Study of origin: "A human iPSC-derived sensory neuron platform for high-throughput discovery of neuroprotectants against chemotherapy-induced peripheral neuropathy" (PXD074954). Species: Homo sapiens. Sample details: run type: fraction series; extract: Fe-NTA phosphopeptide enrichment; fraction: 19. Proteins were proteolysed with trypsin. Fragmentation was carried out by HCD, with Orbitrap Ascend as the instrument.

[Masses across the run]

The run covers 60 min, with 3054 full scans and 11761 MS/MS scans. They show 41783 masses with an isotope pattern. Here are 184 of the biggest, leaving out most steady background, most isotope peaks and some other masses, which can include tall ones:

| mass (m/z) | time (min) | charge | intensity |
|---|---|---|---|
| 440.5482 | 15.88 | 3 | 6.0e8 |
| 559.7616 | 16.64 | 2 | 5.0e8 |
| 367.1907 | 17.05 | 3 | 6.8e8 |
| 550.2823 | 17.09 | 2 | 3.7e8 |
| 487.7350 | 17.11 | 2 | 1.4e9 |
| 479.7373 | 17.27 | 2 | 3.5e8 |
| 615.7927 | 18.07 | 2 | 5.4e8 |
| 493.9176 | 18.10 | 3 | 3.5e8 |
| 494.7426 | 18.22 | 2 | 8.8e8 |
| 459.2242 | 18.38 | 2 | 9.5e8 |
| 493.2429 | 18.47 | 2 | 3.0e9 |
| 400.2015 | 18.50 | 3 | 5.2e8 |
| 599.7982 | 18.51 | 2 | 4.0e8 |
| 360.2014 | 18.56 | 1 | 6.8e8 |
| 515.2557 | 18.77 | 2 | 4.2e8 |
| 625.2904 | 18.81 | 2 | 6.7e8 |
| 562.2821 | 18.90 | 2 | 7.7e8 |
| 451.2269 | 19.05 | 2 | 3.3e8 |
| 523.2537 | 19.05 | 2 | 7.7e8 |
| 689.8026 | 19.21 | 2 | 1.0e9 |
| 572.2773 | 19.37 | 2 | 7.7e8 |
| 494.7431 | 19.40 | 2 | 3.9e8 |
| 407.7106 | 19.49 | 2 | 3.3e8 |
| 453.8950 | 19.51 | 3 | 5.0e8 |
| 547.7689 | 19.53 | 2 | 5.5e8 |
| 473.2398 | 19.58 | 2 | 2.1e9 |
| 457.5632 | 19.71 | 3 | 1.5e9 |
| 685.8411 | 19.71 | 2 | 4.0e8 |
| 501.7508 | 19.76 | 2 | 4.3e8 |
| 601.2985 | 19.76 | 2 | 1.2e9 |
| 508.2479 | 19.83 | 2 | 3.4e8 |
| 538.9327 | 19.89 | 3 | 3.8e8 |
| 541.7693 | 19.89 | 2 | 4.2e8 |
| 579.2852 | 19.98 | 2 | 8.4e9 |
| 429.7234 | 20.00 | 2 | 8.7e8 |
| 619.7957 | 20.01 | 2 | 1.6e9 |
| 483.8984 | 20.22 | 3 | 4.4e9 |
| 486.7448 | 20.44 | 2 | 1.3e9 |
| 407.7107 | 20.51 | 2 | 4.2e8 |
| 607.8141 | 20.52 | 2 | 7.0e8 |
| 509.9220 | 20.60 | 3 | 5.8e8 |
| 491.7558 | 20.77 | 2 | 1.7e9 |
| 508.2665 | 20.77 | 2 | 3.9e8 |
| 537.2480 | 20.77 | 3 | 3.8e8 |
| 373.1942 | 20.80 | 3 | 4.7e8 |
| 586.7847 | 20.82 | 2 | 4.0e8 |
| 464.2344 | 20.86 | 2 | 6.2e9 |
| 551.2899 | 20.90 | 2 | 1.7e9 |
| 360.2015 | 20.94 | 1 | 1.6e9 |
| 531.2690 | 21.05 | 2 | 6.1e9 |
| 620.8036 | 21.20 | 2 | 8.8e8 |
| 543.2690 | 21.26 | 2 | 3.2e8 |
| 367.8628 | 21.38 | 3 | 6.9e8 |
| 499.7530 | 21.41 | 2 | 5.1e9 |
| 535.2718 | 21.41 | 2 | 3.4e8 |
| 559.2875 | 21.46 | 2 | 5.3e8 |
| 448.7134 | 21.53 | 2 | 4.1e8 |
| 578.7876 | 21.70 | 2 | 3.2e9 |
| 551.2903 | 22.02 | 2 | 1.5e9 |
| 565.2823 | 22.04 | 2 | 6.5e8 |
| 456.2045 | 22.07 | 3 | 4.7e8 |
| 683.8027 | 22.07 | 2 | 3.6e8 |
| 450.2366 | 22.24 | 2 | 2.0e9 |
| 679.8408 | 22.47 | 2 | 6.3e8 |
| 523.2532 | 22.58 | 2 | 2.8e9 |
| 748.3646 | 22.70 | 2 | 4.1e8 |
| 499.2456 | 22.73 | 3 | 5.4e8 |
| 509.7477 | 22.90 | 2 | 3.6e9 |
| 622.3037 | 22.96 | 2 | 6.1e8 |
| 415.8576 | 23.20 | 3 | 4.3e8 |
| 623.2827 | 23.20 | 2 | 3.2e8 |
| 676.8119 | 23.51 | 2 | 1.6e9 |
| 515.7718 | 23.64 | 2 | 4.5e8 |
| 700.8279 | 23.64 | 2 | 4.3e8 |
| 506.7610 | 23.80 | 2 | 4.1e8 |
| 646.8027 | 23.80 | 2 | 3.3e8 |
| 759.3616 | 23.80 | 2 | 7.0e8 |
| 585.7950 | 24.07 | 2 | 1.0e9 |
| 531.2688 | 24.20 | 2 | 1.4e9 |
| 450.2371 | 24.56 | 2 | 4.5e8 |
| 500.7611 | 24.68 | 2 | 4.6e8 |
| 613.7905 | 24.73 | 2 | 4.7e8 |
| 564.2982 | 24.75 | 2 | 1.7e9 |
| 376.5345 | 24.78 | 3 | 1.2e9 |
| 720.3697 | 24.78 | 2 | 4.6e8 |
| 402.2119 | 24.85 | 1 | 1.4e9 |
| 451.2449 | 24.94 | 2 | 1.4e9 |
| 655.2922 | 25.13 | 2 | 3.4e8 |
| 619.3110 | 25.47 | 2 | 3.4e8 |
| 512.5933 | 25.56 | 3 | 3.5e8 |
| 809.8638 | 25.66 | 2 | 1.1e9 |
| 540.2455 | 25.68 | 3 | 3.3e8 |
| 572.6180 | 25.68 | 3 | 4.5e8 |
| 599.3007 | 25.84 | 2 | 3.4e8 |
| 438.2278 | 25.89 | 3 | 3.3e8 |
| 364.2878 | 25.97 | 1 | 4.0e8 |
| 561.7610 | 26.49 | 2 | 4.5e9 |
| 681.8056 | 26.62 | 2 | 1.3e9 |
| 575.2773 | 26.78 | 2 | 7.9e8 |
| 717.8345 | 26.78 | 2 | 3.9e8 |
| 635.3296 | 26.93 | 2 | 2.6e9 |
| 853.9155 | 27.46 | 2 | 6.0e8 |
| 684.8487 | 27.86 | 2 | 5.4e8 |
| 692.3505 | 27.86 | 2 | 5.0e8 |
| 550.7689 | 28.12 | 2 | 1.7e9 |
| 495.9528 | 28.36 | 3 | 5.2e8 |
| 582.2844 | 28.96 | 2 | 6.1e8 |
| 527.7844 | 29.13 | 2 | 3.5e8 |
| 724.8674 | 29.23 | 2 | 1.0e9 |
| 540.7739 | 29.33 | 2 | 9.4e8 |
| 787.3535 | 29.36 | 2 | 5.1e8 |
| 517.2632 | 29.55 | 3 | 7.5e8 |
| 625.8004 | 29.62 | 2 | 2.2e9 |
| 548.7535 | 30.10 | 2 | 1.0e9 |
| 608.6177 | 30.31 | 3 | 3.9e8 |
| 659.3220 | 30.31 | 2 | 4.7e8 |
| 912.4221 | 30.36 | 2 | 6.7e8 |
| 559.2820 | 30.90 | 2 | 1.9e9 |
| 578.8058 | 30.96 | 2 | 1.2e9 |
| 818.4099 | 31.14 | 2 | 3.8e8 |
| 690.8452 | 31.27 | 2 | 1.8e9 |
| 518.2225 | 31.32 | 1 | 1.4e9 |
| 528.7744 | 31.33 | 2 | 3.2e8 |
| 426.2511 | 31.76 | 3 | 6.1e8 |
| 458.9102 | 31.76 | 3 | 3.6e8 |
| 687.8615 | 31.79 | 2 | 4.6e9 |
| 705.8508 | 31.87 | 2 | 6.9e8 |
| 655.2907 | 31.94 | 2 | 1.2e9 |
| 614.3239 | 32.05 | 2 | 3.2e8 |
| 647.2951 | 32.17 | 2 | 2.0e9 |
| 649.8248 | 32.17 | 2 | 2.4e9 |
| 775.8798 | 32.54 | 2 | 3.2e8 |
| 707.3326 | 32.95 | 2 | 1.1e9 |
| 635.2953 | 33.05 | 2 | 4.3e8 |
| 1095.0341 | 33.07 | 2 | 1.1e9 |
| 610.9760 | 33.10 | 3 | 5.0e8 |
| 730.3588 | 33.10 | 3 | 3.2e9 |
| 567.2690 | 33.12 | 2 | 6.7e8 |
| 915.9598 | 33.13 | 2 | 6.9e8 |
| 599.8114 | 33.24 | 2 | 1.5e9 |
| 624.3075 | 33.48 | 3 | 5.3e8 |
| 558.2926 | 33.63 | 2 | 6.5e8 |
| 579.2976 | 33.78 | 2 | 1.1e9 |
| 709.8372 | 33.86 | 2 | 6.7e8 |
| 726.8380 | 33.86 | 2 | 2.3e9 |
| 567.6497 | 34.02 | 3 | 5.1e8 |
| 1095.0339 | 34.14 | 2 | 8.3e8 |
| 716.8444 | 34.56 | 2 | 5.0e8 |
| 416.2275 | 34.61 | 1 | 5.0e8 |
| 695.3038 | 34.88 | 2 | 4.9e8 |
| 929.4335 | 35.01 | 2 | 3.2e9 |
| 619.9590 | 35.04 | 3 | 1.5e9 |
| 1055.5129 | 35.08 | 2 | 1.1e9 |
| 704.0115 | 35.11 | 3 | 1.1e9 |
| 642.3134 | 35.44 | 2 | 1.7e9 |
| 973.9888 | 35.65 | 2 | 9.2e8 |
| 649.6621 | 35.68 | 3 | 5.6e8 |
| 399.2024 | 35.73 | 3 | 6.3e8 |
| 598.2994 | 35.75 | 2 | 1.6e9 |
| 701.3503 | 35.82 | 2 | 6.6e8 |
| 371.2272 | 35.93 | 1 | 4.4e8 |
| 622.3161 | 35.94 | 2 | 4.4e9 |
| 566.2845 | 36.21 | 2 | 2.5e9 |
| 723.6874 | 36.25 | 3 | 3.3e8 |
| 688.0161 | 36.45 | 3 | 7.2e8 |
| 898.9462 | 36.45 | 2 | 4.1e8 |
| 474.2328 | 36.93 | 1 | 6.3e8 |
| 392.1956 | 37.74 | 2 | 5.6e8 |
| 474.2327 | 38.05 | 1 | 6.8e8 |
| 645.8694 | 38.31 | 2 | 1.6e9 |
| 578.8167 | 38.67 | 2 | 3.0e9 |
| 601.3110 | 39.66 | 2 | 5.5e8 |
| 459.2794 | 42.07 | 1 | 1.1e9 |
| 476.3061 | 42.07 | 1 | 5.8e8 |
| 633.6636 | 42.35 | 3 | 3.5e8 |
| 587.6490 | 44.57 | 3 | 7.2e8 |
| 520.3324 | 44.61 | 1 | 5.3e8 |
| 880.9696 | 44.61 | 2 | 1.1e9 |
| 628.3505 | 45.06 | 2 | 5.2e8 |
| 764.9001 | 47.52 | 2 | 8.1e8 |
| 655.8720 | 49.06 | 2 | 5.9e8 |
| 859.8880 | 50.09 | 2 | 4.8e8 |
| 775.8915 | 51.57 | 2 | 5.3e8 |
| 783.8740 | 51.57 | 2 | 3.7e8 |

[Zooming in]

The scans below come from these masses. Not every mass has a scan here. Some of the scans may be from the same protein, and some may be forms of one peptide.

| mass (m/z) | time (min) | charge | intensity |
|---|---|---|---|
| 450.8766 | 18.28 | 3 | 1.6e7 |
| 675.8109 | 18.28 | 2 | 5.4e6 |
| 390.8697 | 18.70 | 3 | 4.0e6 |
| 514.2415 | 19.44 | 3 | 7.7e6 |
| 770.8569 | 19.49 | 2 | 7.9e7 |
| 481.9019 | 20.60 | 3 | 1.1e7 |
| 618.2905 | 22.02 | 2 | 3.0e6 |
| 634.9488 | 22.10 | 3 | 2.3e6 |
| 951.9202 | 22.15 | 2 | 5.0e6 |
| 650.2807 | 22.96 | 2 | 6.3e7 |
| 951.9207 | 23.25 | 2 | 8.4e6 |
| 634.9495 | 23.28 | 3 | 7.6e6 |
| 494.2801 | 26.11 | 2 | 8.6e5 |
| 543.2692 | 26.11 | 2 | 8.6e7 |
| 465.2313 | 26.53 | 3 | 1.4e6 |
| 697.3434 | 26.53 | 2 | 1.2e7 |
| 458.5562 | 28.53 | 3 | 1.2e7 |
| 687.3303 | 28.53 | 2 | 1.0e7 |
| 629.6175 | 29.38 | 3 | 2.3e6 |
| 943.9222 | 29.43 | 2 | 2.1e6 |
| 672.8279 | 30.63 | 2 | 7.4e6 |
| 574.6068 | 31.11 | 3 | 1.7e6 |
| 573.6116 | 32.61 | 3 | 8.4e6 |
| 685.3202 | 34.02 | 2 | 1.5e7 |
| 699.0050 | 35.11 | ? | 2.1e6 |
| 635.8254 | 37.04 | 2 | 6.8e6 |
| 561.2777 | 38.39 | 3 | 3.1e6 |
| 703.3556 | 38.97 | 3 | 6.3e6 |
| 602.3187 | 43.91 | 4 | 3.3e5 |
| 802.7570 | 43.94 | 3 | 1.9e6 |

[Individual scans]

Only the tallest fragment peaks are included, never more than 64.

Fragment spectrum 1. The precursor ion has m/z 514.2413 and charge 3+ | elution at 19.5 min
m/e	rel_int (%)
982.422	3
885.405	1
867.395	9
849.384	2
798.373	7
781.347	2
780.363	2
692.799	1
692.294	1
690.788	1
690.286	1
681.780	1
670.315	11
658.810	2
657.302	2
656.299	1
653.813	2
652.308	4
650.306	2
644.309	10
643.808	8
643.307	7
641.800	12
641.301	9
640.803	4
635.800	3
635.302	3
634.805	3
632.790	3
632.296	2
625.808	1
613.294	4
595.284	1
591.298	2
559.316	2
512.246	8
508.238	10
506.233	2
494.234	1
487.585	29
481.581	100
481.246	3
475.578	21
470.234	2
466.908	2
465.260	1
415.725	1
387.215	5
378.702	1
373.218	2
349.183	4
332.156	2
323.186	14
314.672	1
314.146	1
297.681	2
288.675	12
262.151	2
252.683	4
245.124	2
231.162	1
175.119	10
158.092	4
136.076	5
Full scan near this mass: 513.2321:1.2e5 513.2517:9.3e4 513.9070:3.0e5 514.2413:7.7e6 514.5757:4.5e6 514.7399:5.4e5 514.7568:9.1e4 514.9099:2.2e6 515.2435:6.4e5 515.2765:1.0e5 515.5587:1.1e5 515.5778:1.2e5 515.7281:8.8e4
Best candidate: (+304.21)-RDS(+79.97)QGTYSSR
P(correct): 0.99
Other possibilities: none close
Source protein: 182 kDa tankyrase-1-binding protein (TNKS1BP1, Q9C0C2)
Assigned peaks:
  175.119 y1
  262.151 y2
  349.183 y3
  512.246 y4
  613.294 y5
  670.315 y6
  798.373 y7
  231.162 b1 2+
  288.675 b2 2+
  158.092 y1-NH3
  245.124 y2-NH3
  332.156 y3-NH3
  494.234 y4-H2O
  595.284 y5-H2O
  652.308 y6-H2O
  780.363 y7-H2O
  781.347 y7-NH3
  867.395 y8-H3PO4
  982.422 y9-H3PO4
  559.316 b2-NH3
  323.186 b3-H3PO4 2+
  387.215 b4-H3PO4 2+
  415.725 b5-H3PO4 2+
  506.233 b6-H2O 2+
  591.298 b8-H3PO4 2+
  481.581 parent-H3PO4 3+
  508.238 parent-H2O 3+
  136.076 imm. Y

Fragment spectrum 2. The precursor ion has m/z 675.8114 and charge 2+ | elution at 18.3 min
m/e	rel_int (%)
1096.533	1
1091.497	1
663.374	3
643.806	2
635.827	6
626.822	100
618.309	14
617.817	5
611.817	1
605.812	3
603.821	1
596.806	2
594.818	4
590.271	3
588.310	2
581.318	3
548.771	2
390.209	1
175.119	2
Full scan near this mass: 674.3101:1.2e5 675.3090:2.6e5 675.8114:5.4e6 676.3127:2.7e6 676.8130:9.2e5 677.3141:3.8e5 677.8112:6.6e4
Best candidate: (+304.21)-SRDVS(+79.97)C(+57.02)SR
P(correct): 0.50
Other possibilities: (+304.21)-SRDVSC(+57.02)S(+79.97)R (confidence 0.35)
Source protein: Myeloid-associated differentiation marker (MYADM, Q96S97)
Assigned peaks, taking the likeliest candidate:
  175.119 y1
  663.374 b3
  590.271 y5-H3PO4
  626.822 parent-H3PO4 2+

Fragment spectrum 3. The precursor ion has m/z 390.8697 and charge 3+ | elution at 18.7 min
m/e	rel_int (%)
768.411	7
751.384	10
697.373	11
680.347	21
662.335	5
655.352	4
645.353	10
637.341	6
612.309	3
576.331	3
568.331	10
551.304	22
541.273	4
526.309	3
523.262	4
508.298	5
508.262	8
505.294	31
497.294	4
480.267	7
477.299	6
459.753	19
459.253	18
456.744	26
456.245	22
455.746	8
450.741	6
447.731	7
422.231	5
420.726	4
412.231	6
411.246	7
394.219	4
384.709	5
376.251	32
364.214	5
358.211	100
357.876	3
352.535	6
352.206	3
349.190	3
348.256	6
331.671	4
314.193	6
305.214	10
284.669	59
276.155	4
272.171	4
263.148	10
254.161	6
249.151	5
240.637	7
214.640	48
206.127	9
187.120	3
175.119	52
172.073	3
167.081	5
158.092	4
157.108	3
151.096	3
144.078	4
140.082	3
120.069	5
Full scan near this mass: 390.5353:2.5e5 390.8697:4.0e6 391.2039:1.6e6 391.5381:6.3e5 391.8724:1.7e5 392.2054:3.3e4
Best candidate: (+304.21)-AEAS(+79.97)PRR
P(correct): 0.80
Other possibilities: none close
Source protein: Apical junction component 1 homolog (AJM1, C9J069), if the peptide is right
Assigned peaks:
  175.119 y1
  214.640 y3 2+
  376.251 b1
  505.294 b2
  576.331 b3
  157.108 y1-H2O
  158.092 y1-NH3
  314.193 y2-NH3
  411.246 y3-NH3
  206.127 y3-NH3 2+
  497.294 y4-H3PO4
  249.151 y4-H3PO4 2+
  568.331 y5-H3PO4
  284.669 y5-H3PO4 2+
  697.373 y6-H3PO4
  349.190 y6-H3PO4 2+
  645.353 b4-H3PO4
  348.256 a1
  477.299 a2
  358.211 parent-H3PO4 3+
  254.161 int PR
  305.214 tag ion

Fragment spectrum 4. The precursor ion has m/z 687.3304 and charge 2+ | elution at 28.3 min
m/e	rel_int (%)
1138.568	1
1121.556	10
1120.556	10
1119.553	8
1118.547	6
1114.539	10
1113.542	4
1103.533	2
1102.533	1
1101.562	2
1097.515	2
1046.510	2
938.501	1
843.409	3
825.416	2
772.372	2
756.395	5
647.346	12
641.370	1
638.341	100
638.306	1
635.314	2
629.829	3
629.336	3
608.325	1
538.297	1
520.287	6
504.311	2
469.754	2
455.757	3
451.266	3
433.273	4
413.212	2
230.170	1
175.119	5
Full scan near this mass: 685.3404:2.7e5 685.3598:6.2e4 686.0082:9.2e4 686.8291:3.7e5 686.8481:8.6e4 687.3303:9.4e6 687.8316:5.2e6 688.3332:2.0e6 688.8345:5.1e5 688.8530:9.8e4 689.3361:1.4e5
Best candidate: (+304.21)-QAHDS(+79.97)LYR
P(correct): 0.99
Other possibilities: none close
Source protein: Protein tweety homolog 3 (TTYH3, Q9C0H2)
Assigned peaks:
  175.119 y1
  451.266 y3
  433.273 b1
  504.311 b2
  641.370 b3
  756.395 b4
  520.287 y4-H3PO4
  635.314 y5-H3PO4
  772.372 y6-H3PO4
  843.409 y7-H3PO4
  825.416 b5-H3PO4
  413.212 b5-H3PO4 2+
  938.501 b6-H3PO4
  469.754 b6-H3PO4 2+
  1101.562 b7-H3PO4
  638.341 parent-H3PO4 2+

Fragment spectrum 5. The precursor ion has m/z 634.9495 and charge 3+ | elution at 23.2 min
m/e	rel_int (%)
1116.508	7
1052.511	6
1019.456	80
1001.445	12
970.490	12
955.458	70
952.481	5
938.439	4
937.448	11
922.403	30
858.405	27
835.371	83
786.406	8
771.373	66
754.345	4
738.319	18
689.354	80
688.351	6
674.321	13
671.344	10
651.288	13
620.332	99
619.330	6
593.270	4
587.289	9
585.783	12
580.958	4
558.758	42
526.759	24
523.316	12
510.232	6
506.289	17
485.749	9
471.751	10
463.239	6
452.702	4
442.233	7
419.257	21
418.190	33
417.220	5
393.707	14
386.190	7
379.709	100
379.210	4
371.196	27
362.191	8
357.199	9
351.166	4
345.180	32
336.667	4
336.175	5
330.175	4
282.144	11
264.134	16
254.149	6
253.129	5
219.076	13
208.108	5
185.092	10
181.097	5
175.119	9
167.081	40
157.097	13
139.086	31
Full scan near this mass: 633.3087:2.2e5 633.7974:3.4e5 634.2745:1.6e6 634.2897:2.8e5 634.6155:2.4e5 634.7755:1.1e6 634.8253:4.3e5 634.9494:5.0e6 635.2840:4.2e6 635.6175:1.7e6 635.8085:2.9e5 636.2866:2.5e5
Best candidate: (+304.21)-NSNS(+79.97)PPSPSSM(+15.99)NQR
P(correct): 0.99
Other possibilities: none close
Source protein: Interferon regulatory factor 2-binding protein 2 (IRF2BP2, Q7Z5L9)
Assigned peaks:
  175.119 y1
  417.220 y3
  651.288 y5
  738.319 y6
  835.371 y7
  418.190 y7 2+
  922.403 y8
  1019.456 y9
  510.232 y9 2+
  1116.508 y10
  558.758 y10 2+
  419.257 b1
  506.289 b2
  620.332 b3
  587.289 y5-CH4SO
  674.321 y6-CH4SO
  771.373 y7-CH4SO
  386.190 y7-CH4SO 2+
  858.405 y8-CH4SO
  452.702 y8-H2O 2+
  955.458 y9-CH4SO
  1001.445 y9-H2O
  1052.511 y10-CH4SO
  526.759 y10-CH4SO 2+
  593.270 y11-H3PO4 2+
  689.354 b4-H3PO4
  786.406 b5-H3PO4
  970.490 b7-H3PO4
  157.097 int PS-CO
  167.081 int PS-H2O
  185.092 int PS
  264.134 int PPS-H2O
  282.144 int PPS

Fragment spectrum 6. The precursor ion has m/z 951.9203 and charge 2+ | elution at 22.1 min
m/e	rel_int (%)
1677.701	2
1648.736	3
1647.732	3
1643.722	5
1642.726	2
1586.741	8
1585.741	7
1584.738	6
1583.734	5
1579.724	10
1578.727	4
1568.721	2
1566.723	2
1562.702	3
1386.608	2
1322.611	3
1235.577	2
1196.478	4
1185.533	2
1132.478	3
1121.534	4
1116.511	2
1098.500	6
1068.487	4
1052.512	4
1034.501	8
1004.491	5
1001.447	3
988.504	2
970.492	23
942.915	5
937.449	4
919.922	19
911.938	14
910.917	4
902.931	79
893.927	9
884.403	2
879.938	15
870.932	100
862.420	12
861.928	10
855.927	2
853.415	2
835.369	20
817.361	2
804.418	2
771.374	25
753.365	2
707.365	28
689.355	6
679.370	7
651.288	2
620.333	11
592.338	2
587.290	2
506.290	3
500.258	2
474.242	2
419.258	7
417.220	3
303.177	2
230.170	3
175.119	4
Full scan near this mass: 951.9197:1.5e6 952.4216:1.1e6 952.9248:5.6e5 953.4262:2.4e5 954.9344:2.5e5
Same neutral mass as scan 5, at another charge. A modification may sit on another residue here, which would move the fragments between the two sites. Recurring here: that scan's b1, b2, b3, y1, y3, y5 and y7.
Best candidate: (+304.21)-NSNSPPS(+79.97)PSSM(+15.99)NQR
P(correct): 0.95
Other possibilities: none close
Source protein: Interferon regulatory factor 2-binding protein 2 (IRF2BP2, Q7Z5L9)
Assigned peaks:
  175.119 y1
  303.177 y2
  417.220 y3
  651.288 y5
  835.369 y7
  1196.478 y10
  419.258 b1
  506.290 b2
  620.333 b3
  707.365 b4
  804.418 b5
  500.258 y4-CH4SO
  587.290 y5-CH4SO
  771.374 y7-CH4SO
  817.361 y7-H2O
  1001.447 y9-H3PO4
  1098.500 y10-H3PO4
  1132.478 y10-CH4SO
  1185.533 y11-H3PO4
  1386.608 y13-H3PO4
  689.355 b4-H2O
  970.492 b7-H3PO4
  592.338 a3
  679.370 a4
  902.931 parent-H3PO4 2+
  919.922 parent-CH4SO 2+
  942.915 parent-H2O 2+

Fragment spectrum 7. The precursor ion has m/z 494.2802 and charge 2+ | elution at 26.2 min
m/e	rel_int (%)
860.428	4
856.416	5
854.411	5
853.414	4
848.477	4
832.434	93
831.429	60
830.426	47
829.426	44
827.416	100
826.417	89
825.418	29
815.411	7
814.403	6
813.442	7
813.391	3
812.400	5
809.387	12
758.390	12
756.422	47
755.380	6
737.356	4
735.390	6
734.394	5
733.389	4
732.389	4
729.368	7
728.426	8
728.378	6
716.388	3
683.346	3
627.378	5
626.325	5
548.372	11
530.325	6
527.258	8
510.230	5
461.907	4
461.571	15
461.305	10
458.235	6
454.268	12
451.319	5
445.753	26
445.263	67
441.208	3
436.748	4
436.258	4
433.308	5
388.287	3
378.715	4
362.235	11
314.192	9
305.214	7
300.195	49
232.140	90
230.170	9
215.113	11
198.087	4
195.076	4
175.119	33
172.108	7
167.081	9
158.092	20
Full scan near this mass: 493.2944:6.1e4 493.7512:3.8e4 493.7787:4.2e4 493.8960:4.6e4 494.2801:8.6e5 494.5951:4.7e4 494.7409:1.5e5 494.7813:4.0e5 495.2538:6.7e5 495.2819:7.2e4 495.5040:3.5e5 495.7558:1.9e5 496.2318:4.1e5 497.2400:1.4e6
Best candidate: (+304.21)-GVS(-18.01)PEGR
P(correct): 0.90
Other possibilities: none close
Source protein: Apical junction component 1 homolog (AJM1, C9J069)
Assigned peaks:
  175.119 y1
  232.140 y2
  458.235 y4
  527.258 y5
  626.325 y6
  362.235 b1
  461.305 b2
  530.325 b3
  627.378 b4
  756.422 b5
  813.442 b6
  158.092 y1-NH3
  215.113 y2-NH3
  441.208 y4-NH3
  510.230 y5-NH3
  433.308 a2
  728.426 a5
  305.214 tag ion

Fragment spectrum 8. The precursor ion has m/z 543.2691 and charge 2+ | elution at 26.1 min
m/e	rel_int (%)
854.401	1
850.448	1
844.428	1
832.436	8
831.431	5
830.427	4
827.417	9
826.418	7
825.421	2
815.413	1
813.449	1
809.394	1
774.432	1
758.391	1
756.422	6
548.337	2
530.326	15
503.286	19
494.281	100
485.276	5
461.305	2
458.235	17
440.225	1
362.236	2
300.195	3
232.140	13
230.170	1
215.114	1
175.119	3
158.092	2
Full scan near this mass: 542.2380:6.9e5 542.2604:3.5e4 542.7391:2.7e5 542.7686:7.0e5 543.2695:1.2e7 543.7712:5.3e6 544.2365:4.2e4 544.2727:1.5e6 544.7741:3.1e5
Compared with scan 7, this peptide measures about 97.98 Da heavier. The peaks in common include that scan's b1, b2, y1, y2 and y4. Moved by the same mass: scan 7's b5 to 854.401.
Best candidate: (+304.21)-GVS(+79.97)PEGR
P(correct): 0.99
Other possibilities: none close
Source protein: Apical junction component 1 homolog (AJM1, C9J069)
Assigned peaks:
  175.119 y1
  232.140 y2
  458.235 y4
  362.236 b1
  461.305 b2
  854.401 b5
  158.092 y1-NH3
  215.114 y2-NH3
  440.225 y4-H2O
  530.326 b3-H3PO4
  756.422 b5-H3PO4
  813.449 b6-H3PO4
  494.281 parent-H3PO4 2+

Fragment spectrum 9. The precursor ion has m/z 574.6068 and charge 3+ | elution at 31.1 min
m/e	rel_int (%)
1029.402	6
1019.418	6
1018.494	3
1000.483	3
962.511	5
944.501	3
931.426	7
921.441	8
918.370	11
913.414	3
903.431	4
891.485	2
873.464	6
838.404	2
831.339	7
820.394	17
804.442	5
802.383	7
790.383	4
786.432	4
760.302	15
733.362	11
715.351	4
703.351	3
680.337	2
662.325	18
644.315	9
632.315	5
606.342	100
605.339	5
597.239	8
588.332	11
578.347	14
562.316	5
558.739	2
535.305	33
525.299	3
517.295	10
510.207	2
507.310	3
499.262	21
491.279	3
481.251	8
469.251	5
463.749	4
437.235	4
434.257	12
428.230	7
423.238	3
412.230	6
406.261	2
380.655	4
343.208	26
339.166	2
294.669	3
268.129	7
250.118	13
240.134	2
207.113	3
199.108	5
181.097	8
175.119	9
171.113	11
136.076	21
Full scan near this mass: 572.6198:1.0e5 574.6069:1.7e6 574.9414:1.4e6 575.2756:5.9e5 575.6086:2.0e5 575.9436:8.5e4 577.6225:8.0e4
Best candidate: (+304.21)-ETAPTSAYSS(+79.97)PAR
P(correct): 0.99
Other possibilities: none close
Source protein: Heat shock 70 kDa protein 12A (HSPA12A, O43301)
Assigned peaks:
  175.119 y1
  343.208 y3
  510.207 y4
  597.239 y5
  760.302 y6
  380.655 y6 2+
  831.339 y7
  918.370 y8
  1019.418 y9
  558.739 y10 2+
  434.257 b1
  535.305 b2
  606.342 b3
  804.442 b5
  962.511 b7
  412.230 y4-H3PO4
  499.262 y5-H3PO4
  662.325 y6-H3PO4
  733.362 y7-H3PO4
  820.394 y8-H3PO4
  921.441 y9-H3PO4
  1018.494 y10-H3PO4
  517.295 b2-H2O
  588.332 b3-H2O
  786.432 b5-H2O
  873.464 b6-H2O
  944.501 b7-H2O
  406.261 a1
  507.310 a2
  578.347 a3
  171.113 int PT-CO
  181.097 int PT-H2O
  199.108 int PT
  136.076 imm. Y

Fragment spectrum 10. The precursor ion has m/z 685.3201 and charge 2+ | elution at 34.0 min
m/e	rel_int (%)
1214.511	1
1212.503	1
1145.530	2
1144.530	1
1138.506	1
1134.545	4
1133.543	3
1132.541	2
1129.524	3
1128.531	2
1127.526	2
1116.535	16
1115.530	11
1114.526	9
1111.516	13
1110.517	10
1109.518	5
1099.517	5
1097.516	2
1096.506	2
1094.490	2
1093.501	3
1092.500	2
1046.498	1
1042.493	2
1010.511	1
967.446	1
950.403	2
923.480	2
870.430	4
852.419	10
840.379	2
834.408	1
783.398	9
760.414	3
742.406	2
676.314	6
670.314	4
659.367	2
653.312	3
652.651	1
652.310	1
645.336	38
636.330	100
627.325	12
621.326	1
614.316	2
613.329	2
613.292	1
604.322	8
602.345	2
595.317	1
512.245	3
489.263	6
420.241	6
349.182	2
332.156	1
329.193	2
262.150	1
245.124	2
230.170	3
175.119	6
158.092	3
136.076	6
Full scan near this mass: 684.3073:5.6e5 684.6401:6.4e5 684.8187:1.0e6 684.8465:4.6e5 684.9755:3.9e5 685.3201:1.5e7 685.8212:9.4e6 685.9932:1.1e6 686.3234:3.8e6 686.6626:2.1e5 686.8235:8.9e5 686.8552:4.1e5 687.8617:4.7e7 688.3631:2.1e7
Best candidate: (+304.21)-DS(+79.97)LGTYSSR
P(correct): 0.99
Other possibilities: none close
Source protein: 182 kDa tankyrase-1-binding protein (TNKS1BP1, Q9C0C2)
Assigned peaks:
  175.119 y1
  262.150 y2
  349.182 y3
  512.245 y4
  613.292 y5
  670.314 y6
  783.398 y7
  950.403 y8
  420.241 b1
  158.092 y1-NH3
  245.124 y2-NH3
  332.156 y3-NH3
  652.310 y6-H2O
  852.419 y8-H3PO4
  489.263 b2-H3PO4
  602.345 b3-H3PO4
  659.367 b4-H3PO4
  760.414 b5-H3PO4
  840.379 b5-H2O
  923.480 b6-H3PO4
  1010.511 b7-H3PO4
  636.330 parent-H3PO4 2+
  676.314 parent-H2O 2+
  136.076 imm. Y

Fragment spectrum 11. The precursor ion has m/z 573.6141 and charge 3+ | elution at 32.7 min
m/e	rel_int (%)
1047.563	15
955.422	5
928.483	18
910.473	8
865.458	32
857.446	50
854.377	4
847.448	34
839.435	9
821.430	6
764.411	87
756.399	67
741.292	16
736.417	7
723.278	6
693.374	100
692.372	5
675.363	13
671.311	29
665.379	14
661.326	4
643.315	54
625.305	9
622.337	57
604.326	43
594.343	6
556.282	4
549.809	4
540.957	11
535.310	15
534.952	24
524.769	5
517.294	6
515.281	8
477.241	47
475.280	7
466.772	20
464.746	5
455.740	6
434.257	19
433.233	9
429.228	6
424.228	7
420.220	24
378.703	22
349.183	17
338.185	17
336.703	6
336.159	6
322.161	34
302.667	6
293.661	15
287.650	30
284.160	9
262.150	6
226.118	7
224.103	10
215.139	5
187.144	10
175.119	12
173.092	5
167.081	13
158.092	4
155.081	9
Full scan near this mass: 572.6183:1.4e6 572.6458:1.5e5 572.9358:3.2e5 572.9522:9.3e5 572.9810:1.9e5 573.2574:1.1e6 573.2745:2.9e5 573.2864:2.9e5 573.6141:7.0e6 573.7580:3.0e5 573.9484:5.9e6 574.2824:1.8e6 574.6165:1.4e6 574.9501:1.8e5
Best candidate: (+304.21)-ETSAATLS(+79.97)PGASSR
P(correct): 0.99
Other possibilities: none close
Source protein: Testis-expressed protein 264 (TEX264, Q9Y6I9)
Assigned peaks:
  175.119 y1
  262.150 y2
  349.183 y3
  420.220 y4
  477.241 y5
  287.650 y6 2+
  741.292 y7
  854.377 y8
  955.422 y9
  434.257 b1
  535.310 b2
  622.337 b3
  693.374 b4
  764.411 b5
  865.458 b6
  158.092 y1-NH3
  556.282 y6-H2O
  643.315 y7-H3PO4
  723.278 y7-H2O
  322.161 y7-H3PO4 2+
  756.399 y8-H3PO4
  378.703 y8-H3PO4 2+
  857.446 y9-H3PO4
  429.228 y9-H3PO4 2+
  928.483 y10-H3PO4
  464.746 y10-H3PO4 2+
  517.294 b2-H2O
  604.326 b3-H2O
  675.363 b4-H2O
  847.448 b6-H2O
  1047.563 b8-H3PO4
  594.343 a3
  665.379 a4
  736.417 a5
  540.957 parent-H3PO4 3+
  155.081 int PG
  173.092 int AT
  187.144 int TL-CO
  215.139 int TL
  226.118 int PGA

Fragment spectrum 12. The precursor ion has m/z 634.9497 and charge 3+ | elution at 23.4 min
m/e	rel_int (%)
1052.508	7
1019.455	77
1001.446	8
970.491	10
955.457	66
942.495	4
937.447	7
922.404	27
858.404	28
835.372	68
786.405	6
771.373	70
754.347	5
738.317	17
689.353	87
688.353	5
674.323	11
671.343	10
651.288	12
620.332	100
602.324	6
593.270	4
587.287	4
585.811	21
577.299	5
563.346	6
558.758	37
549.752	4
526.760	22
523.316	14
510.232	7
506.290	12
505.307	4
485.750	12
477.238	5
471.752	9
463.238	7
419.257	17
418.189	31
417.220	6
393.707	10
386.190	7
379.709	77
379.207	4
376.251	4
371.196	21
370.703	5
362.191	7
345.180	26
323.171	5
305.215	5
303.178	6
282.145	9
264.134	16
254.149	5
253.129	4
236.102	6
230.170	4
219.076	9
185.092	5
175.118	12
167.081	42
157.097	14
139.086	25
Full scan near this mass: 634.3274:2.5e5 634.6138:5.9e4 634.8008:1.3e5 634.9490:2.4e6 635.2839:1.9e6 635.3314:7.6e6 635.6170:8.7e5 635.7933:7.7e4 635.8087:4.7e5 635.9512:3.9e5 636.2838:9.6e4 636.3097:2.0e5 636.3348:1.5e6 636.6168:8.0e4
Same precursor as scan 5 and at about the same time. The peaks in common include that scan's y5, y6, y7, y7 2+, y8, y9, y9 2+ and y10 2+.
Best candidate: (+304.21)-NSNS(+79.97)PPSPSSM(+15.99)NQR
P(correct): 0.99
Other possibilities: none close
Source protein: Interferon regulatory factor 2-binding protein 2 (IRF2BP2, Q7Z5L9)
Assigned peaks:
  175.118 y1
  303.178 y2
  417.220 y3
  651.288 y5
  738.317 y6
  835.372 y7
  418.189 y7 2+
  922.404 y8
  1019.455 y9
  510.232 y9 2+
  558.758 y10 2+
  419.257 b1
  506.290 b2
  620.332 b3
  587.287 y5-CH4SO
  674.323 y6-CH4SO
  771.373 y7-CH4SO
  386.190 y7-CH4SO 2+
  858.404 y8-CH4SO
  955.457 y9-CH4SO
  1001.446 y9-H2O
  1052.508 y10-CH4SO
  526.760 y10-CH4SO 2+
  549.752 y10-H2O 2+
  593.270 y11-H3PO4 2+
  602.324 b3-H2O
  689.353 b4-H3PO4
  786.405 b5-H3PO4
  970.491 b7-H3PO4
  157.097 int PS-CO
  167.081 int PS-H2O
  185.092 int PS
  264.134 int PPS-H2O
  282.145 int PPS
  305.215 tag ion

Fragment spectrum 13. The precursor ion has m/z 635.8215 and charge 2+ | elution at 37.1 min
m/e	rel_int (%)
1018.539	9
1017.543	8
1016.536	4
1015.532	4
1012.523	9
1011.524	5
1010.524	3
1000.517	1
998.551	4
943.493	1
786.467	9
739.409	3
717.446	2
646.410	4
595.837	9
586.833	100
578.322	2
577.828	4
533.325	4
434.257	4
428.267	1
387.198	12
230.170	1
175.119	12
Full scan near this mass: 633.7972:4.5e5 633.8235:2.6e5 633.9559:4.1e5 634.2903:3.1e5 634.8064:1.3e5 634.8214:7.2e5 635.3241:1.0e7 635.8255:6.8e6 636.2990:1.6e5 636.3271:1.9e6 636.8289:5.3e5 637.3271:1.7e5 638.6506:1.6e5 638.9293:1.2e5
Best candidate: (+304.21)-EVLAS(+79.97)PDR
P(correct): 0.99
Other possibilities: none close
Source protein: 182 kDa tankyrase-1-binding protein (TNKS1BP1, Q9C0C2)
Assigned peaks:
  175.119 y1
  387.198 y3
  434.257 b1
  533.325 b2
  646.410 b3
  717.446 b4
  739.409 y7-H3PO4
  786.467 b5-H3PO4
  998.551 b7-H3PO4
  586.833 parent-H3PO4 2+

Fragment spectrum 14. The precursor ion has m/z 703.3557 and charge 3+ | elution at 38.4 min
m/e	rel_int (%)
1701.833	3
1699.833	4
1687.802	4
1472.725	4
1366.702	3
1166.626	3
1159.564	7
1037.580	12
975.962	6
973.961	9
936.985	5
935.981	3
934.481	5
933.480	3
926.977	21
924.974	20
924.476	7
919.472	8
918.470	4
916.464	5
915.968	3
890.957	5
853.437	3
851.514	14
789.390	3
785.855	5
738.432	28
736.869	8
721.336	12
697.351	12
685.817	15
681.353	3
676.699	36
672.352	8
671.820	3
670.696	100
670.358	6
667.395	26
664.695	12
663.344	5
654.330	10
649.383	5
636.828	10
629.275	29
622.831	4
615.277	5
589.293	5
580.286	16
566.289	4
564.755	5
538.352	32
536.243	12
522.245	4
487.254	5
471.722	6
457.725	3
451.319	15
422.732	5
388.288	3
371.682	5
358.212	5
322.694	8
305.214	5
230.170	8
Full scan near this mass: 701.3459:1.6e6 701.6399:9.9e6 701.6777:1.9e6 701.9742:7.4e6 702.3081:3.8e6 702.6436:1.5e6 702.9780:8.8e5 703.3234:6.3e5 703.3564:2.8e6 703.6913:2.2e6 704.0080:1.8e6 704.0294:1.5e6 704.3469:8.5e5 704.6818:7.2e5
Best candidate: (+304.21)-NRS(+79.97)AEEGELAESK(+304.21)
P(correct): 0.99
Other possibilities: none close
Source protein: 182 kDa tankyrase-1-binding protein (TNKS1BP1, Q9C0C2)
Assigned peaks:
  451.319 y1
  538.352 y2
  667.395 y3
  738.432 y4
  851.514 y5
  1037.580 y7
  1166.626 y8
  1366.702 y10
  371.682 b3 2+
  471.722 b5 2+
  536.243 b6 2+
  564.755 b7 2+
  629.275 b8 2+
  685.817 b9 2+
  721.336 b10 2+
  785.855 b11 2+
  649.383 y3-H2O
  322.694 b3-H3PO4 2+
  358.212 b4-H3PO4 2+
  422.732 b5-H3PO4 2+
  487.254 b6-H3PO4 2+
  1159.564 b8-H3PO4
  580.286 b8-H3PO4 2+
  636.828 b9-H3PO4 2+
  672.352 b10-H3PO4 2+
  1472.725 b11-H3PO4
  736.869 b11-H3PO4 2+
  670.696 parent-H3PO4 3+
  697.351 parent-H2O 3+
  305.214 tag ion

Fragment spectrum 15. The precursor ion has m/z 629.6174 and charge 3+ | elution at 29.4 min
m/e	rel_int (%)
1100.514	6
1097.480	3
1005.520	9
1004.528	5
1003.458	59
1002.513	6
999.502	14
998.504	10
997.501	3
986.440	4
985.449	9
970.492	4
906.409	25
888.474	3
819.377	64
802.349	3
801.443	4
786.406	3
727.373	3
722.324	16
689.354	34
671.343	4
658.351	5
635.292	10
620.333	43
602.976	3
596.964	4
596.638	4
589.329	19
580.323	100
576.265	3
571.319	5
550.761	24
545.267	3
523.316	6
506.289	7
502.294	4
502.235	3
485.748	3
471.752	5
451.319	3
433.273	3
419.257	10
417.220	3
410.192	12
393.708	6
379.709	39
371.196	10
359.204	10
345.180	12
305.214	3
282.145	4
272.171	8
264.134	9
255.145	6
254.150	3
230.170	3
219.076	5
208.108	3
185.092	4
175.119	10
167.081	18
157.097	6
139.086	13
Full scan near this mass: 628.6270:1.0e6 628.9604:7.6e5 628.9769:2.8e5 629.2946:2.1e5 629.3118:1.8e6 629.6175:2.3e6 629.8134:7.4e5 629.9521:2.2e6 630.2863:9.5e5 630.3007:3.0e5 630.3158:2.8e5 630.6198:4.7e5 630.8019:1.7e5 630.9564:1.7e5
Compared with scan 6, the neutral mass is about 16.00 Da lighter. Recurring here: that scan's b1, b2, b3, y1 and y3. Moved by the same mass: that scan's y5 to 635.292, y7 to 819.377.
Best candidate: (+304.21)-NSNS(+79.97)PPSPSSMNQR
P(correct): 0.99
Other possibilities: none close
Source protein: Interferon regulatory factor 2-binding protein 2 (IRF2BP2, Q7Z5L9)
Assigned peaks:
  175.119 y1
  417.220 y3
  635.292 y5
  722.324 y6
  819.377 y7
  410.192 y7 2+
  906.409 y8
  1003.458 y9
  502.235 y9 2+
  1100.514 y10
  550.761 y10 2+
  419.257 b1
  506.289 b2
  620.333 b3
  802.349 y7-NH3
  985.449 y9-H2O
  986.440 y9-NH3
  689.354 b4-H3PO4
  786.406 b5-H3PO4
  970.492 b7-H3PO4
  157.097 int PS-CO
  167.081 int PS-H2O
  185.092 int PS
  264.134 int PPS-H2O
  282.145 int PPS
  305.214 tag ion

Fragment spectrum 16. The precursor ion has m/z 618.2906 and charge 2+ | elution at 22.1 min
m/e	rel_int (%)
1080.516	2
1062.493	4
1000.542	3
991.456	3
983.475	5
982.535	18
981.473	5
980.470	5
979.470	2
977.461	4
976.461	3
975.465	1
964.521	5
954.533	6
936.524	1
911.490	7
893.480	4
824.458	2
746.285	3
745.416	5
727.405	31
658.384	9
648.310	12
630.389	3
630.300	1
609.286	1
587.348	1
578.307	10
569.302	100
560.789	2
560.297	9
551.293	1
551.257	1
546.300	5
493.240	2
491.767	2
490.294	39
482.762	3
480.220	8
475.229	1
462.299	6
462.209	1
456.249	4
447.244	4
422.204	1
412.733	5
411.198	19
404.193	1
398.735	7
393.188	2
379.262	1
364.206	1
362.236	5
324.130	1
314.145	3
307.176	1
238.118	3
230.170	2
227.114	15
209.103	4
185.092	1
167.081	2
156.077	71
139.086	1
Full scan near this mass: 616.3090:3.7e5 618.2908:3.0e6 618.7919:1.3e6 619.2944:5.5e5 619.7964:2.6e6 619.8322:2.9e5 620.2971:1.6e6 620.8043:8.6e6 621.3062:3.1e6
Best candidate: (+304.21)-GQPAS(+79.97)PSAH
P(correct): 0.99
Other possibilities: none close
Source protein: Transcription cofactor vestigial-like protein 4 (VGLL4, Q14135)
Assigned peaks:
  156.077 y1
  227.114 y2
  314.145 y3
  411.198 y4
  746.285 y7
  362.236 b1
  490.294 b2
  587.348 b3
  658.384 b4
  209.103 y2-H2O
  393.188 y4-H2O
  480.220 y5-H3PO4
  551.257 y6-H3PO4
  648.310 y7-H3PO4
  727.405 b5-H3PO4
  824.458 b6-H3PO4
  911.490 b7-H3PO4
  991.456 b7-H2O
  982.535 b8-H3PO4
  1062.493 b8-H2O
  462.299 a2
  630.389 a4
  569.302 parent-H3PO4 2+
  609.286 parent-H2O 2+
  167.081 int PS-H2O
  185.092 int PS

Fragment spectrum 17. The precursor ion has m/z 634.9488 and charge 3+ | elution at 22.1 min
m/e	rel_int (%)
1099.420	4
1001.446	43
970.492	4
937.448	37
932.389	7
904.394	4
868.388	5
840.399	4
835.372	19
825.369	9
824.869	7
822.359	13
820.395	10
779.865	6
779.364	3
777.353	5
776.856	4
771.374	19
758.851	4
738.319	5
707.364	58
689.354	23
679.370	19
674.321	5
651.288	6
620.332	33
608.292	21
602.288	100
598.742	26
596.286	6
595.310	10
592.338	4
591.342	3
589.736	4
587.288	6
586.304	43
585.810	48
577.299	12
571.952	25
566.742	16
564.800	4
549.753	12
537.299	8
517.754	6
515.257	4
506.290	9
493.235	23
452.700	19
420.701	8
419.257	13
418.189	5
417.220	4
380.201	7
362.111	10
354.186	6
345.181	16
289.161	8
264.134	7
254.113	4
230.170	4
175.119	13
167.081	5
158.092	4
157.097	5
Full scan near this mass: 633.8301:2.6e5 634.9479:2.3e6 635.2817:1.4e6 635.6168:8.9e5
Same neutral mass as scan 6, at another charge and at about the same time. Shared peaks include scan 6's b1, b2, b3, b4, y1, y3, y5 and y7.
Best candidate: (+304.21)-NSNSPPS(+79.97)PSSM(+15.99)NQR
P(correct): 0.99
Other possibilities: none close
Source protein: Interferon regulatory factor 2-binding protein 2 (IRF2BP2, Q7Z5L9)
Assigned peaks:
  175.119 y1
  417.220 y3
  651.288 y5
  738.319 y6
  835.372 y7
  418.189 y7 2+
  1099.420 y9
  598.742 y10 2+
  419.257 b1
  506.290 b2
  620.332 b3
  707.364 b4
  158.092 y1-NH3
  587.288 y5-CH4SO
  674.321 y6-CH4SO
  771.374 y7-CH4SO
  904.394 y8-H3PO4
  452.700 y8-H3PO4 2+
  1001.446 y9-H3PO4
  549.753 y10-H3PO4 2+
  566.742 y10-CH4SO 2+
  589.736 y10-H2O 2+
  689.354 b4-H2O
  970.492 b7-H3PO4
  592.338 a3
  679.370 a4
  602.288 parent-H3PO4 3+
  362.111 int PPS(+79.97)

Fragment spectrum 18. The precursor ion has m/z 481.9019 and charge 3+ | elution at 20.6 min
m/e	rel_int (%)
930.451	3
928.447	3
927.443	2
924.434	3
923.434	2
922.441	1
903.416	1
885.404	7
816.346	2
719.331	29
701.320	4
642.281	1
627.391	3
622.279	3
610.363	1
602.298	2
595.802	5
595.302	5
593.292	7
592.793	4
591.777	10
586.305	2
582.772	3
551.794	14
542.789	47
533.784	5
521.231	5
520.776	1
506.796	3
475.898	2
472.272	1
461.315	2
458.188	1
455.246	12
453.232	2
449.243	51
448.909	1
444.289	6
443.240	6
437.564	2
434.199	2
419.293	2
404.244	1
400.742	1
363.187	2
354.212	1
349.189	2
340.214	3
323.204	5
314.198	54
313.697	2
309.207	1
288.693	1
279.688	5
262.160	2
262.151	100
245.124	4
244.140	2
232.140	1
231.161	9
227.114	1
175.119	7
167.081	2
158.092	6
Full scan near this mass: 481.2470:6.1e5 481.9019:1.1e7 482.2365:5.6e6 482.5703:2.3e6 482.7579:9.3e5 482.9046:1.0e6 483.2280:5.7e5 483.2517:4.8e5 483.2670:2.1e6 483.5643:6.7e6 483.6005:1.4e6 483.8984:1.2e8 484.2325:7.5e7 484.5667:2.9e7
Best candidate: (+304.21)-RPS(+79.97)PTSGDSR
P(correct): 0.99
Other possibilities: none close
Source protein: RNA exonuclease 1 homolog (REXO1, Q8N1G1)
Assigned peaks:
  175.119 y1
  262.151 y2
  434.199 y4
  521.231 y5
  622.279 y6
  719.331 y7
  461.315 b1
  231.161 b1 2+
  279.688 b2 2+
  363.187 b3 2+
  591.777 b8 2+
  158.092 y1-NH3
  244.140 y2-H2O
  245.124 y2-NH3
  701.320 y7-H2O
  885.404 y9-H3PO4
  627.391 b3-H3PO4
  314.198 b3-H3PO4 2+
  453.232 b5-H2O 2+
  542.789 b8-H3PO4 2+
  582.772 b8-H2O 2+
  586.305 b9-H3PO4 2+
  449.243 parent-H3PO4 3+
  475.898 parent-H2O 3+
  458.188 int PTSGD

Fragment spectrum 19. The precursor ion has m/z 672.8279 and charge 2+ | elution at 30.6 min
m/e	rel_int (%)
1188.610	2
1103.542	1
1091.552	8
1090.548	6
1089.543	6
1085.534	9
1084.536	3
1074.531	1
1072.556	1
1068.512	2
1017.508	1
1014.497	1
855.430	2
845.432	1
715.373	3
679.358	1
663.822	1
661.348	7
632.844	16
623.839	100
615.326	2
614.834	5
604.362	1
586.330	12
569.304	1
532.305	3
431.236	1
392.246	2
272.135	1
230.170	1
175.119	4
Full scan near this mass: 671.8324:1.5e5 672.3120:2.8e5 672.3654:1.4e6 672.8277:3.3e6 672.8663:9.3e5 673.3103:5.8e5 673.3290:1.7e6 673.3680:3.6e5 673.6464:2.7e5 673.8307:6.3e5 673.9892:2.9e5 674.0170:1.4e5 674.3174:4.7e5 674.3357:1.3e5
Best candidate: (+304.21)-SAS(+79.97)EPSLNR
P(correct): 0.99
Other possibilities: none close
Source protein: Serine/threonine-protein kinase B-raf (BRAF, P15056)
Assigned peaks:
  175.119 y1
  586.330 y5
  715.373 y6
  392.246 b1
  272.135 y2-NH3
  569.304 y5-NH3
  855.430 y8-H3PO4
  532.305 b3-H3PO4
  661.348 b4-H3PO4
  845.432 b6-H3PO4
  1072.556 b8-H3PO4
  623.839 parent-H3PO4 2+
  663.822 parent-H2O 2+

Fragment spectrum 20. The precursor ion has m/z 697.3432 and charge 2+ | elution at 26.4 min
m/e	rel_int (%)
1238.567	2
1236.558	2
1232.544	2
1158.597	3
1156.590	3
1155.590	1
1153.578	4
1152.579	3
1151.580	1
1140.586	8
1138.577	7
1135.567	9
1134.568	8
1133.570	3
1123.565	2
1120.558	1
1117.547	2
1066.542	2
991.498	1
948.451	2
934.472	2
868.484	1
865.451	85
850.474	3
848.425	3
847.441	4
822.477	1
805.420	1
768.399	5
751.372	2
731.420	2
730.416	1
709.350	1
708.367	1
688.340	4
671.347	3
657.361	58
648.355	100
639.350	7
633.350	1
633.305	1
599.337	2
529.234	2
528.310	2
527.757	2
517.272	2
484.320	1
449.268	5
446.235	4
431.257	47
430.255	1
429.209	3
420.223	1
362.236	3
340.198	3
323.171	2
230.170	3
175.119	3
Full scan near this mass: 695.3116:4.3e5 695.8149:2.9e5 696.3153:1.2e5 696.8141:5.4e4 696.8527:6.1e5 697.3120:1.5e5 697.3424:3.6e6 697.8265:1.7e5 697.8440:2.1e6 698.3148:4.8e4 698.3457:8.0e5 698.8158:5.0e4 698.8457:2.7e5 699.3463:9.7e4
Best candidate: (+304.21)-GS(+79.97)PPPAPSGSR
P(correct): 0.99
Other possibilities: none close
Source protein: Homeobox protein notochord (NOTO, A8MTQ0)
Assigned peaks:
  175.119 y1
  671.347 y7
  768.399 y8
  865.451 y9
  362.236 b1
  529.234 b2
  751.372 y8-NH3
  847.441 y9-H2O
  848.425 y9-NH3
  934.472 y10-H3PO4
  431.257 b2-H3PO4
  528.310 b3-H3PO4
  648.355 parent-H3PO4 2+
  688.340 parent-H2O 2+

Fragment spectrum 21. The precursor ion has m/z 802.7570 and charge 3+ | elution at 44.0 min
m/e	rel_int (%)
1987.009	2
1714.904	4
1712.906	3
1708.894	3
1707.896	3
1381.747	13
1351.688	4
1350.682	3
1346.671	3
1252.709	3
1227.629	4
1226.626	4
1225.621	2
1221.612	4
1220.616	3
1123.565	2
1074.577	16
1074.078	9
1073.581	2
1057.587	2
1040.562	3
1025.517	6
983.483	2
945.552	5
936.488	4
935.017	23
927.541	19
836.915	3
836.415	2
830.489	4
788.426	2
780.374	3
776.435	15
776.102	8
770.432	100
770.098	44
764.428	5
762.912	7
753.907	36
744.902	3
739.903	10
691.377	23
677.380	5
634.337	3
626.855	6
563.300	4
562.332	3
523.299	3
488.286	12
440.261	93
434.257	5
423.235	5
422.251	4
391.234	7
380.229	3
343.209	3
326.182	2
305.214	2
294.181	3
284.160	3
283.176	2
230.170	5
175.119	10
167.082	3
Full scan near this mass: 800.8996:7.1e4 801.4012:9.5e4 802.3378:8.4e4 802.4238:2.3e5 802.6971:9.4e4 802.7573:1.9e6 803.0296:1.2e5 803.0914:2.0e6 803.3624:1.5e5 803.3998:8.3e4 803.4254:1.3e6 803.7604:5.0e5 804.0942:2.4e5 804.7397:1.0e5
Best candidate: (+304.21)-EEAGK(+304.21)EEPPPLT(+79.97)PPAR
P(correct): 0.99
Other possibilities: none close
Source protein: 182 kDa tankyrase-1-binding protein (TNKS1BP1, Q9C0C2)
Assigned peaks:
  175.119 y1
  343.209 y3
  440.261 y4
  1025.517 y9
  434.257 b1
  563.300 b2
  634.337 b3
  562.332 b5 2+
  1252.709 b6
  626.855 b6 2+
  1381.747 b7
  691.377 b7 2+
  739.903 b8 2+
  788.426 b9 2+
  326.182 y3-NH3
  422.251 y4-H2O
  423.235 y4-NH3
  523.299 y5-H3PO4
  830.489 y8-H3PO4
  927.541 y9-H3PO4
  935.017 b12-H3PO4 2+
  770.098 parent-H3PO4 3+
  305.214 tag ion
  770.432 parent-H3PO4 3+ 13C

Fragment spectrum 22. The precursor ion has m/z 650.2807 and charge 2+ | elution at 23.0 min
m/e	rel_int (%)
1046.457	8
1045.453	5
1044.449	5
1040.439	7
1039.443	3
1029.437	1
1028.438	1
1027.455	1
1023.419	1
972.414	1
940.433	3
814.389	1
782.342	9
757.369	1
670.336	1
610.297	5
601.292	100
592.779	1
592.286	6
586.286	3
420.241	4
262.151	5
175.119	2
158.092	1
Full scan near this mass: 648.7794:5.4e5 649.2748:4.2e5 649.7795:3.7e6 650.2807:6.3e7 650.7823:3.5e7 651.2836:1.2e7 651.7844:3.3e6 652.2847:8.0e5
Best candidate: (+304.21)-DYSSGGS(+79.97)SR
P(correct): 0.98
Other possibilities: none close
Source protein: 182 kDa tankyrase-1-binding protein (TNKS1BP1, Q9C0C2)
Assigned peaks:
  175.119 y1
  262.151 y2
  420.241 b1
  670.336 b3
  757.369 b4
  814.389 b5
  158.092 y1-NH3
  782.342 y8-H3PO4
  940.433 b7-H3PO4
  1027.455 b8-H3PO4
  601.292 parent-H3PO4 2+

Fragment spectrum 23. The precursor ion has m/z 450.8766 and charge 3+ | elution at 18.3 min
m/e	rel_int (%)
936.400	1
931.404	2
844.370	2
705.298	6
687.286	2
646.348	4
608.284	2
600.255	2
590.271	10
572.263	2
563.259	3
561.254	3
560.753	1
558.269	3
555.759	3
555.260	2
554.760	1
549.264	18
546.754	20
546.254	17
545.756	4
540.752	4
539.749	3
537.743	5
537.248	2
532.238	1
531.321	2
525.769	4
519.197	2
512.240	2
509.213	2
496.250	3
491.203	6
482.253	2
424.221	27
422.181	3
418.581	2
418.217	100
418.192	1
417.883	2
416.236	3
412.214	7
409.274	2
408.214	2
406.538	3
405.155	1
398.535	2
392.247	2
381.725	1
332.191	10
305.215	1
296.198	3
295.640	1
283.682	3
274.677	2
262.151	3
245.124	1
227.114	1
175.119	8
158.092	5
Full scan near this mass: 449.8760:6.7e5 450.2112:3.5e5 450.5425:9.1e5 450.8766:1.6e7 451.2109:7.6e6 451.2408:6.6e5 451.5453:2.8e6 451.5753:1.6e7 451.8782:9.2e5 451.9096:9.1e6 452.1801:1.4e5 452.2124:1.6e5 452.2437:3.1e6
Best candidate: (+304.21)-SRDVS(+79.97)C(+57.02)SR
P(correct): 0.99
Other possibilities: none close
Source protein: Myeloid-associated differentiation marker (MYADM, Q96S97)
Assigned peaks:
  175.119 y1
  262.151 y2
  422.181 y3
  392.247 b1
  274.677 b2 2+
  332.191 b3 2+
  381.725 b4 2+
  158.092 y1-NH3
  245.124 y2-NH3
  405.155 y3-NH3
  491.203 y4-H3PO4
  590.271 y5-H3PO4
  295.640 y5-H3PO4 2+
  705.298 y6-H3PO4
  531.321 b2-NH3
  646.348 b3-NH3
  416.236 b5-H3PO4 2+
  496.250 b6-H3PO4 2+
  418.217 parent-H3PO4 3+
  305.215 tag ion

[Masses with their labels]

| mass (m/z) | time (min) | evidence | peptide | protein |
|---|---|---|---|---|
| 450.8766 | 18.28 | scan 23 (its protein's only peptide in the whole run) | (+304.21)-SRDVS(+79.97)C(+57.02)SR | MYADM (rests on one peptide) |
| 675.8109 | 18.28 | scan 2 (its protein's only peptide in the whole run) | (+304.21)-SRDVS(+79.97)C(+57.02)SR (site uncertain) | MYADM (rests on one peptide) |
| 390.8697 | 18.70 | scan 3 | (+304.21)-AEAS(+79.97)PRR (uncertain) | AJM1, if the peptide is right |
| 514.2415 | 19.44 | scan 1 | (+304.21)-RDS(+79.97)QGTYSSR | TNKS1BP1 |
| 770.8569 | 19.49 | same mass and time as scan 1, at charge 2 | (+304.21)-RDS(+79.97)QGTYSSR | TNKS1BP1 |
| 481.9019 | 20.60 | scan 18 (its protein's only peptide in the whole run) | (+304.21)-RPS(+79.97)PTSGDSR | REXO1 (rests on one peptide) |
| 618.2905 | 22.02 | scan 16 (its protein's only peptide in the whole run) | (+304.21)-GQPAS(+79.97)PSAH | VGLL4 (rests on one peptide) |
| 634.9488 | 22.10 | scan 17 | (+304.21)-NSNSPPS(+79.97)PSSM(+15.99)NQR | IRF2BP2 |
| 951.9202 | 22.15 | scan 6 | (+304.21)-NSNSPPS(+79.97)PSSM(+15.99)NQR | IRF2BP2 |
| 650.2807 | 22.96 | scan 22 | (+304.21)-DYSSGGS(+79.97)SR | TNKS1BP1 |
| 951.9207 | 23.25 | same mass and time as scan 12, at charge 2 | (+304.21)-NSNS(+79.97)PPSPSSM(+15.99)NQR | IRF2BP2 |
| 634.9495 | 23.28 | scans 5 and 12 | (+304.21)-NSNS(+79.97)PPSPSSM(+15.99)NQR | IRF2BP2 |
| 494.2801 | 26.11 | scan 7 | (+304.21)-GVS(-18.01)PEGR | AJM1 |
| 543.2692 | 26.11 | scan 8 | (+304.21)-GVS(+79.97)PEGR | AJM1 |
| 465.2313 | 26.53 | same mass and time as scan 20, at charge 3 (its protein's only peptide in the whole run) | (+304.21)-GS(+79.97)PPPAPSGSR | NOTO (rests on one peptide) |
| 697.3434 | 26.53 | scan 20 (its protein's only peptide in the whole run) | (+304.21)-GS(+79.97)PPPAPSGSR | NOTO (rests on one peptide) |
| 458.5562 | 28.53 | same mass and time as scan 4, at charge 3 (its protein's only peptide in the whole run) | (+304.21)-QAHDS(+79.97)LYR | TTYH3 (rests on one peptide) |
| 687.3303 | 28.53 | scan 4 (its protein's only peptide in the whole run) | (+304.21)-QAHDS(+79.97)LYR | TTYH3 (rests on one peptide) |
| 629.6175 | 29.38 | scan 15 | (+304.21)-NSNS(+79.97)PPSPSSMNQR | IRF2BP2 |
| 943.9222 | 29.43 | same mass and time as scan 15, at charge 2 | (+304.21)-NSNS(+79.97)PPSPSSMNQR | IRF2BP2 |
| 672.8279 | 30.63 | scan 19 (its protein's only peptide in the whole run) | (+304.21)-SAS(+79.97)EPSLNR | BRAF (rests on one peptide) |
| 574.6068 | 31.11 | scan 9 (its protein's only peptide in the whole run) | (+304.21)-ETAPTSAYSS(+79.97)PAR | HSPA12A (rests on one peptide) |
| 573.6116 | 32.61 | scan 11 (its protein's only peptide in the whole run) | (+304.21)-ETSAATLS(+79.97)PGASSR | TEX264 (rests on one peptide) |
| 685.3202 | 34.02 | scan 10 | (+304.21)-DS(+79.97)LGTYSSR | TNKS1BP1 |
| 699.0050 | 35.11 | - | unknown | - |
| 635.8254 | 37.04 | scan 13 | (+304.21)-EVLAS(+79.97)PDR | TNKS1BP1 |
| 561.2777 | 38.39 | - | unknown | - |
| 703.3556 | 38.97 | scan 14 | (+304.21)-NRS(+79.97)AEEGELAESK(+304.21) | TNKS1BP1 |
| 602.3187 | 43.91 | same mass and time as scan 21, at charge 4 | (+304.21)-EEAGK(+304.21)EEPPPLT(+79.97)PPAR | TNKS1BP1 |
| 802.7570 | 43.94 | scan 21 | (+304.21)-EEAGK(+304.21)EEPPPLT(+79.97)PPAR | TNKS1BP1 |

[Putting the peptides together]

- Scans 1, 10, 13, 14, 21 and 22: 6 peptides of 182 kDa tankyrase-1-binding protein (TNKS1BP1, Q9C0C2). These scans cover residues 120-135, 174-181, 849-858, 871-879, 960-968 and 1664-1676 of its 1729 residues.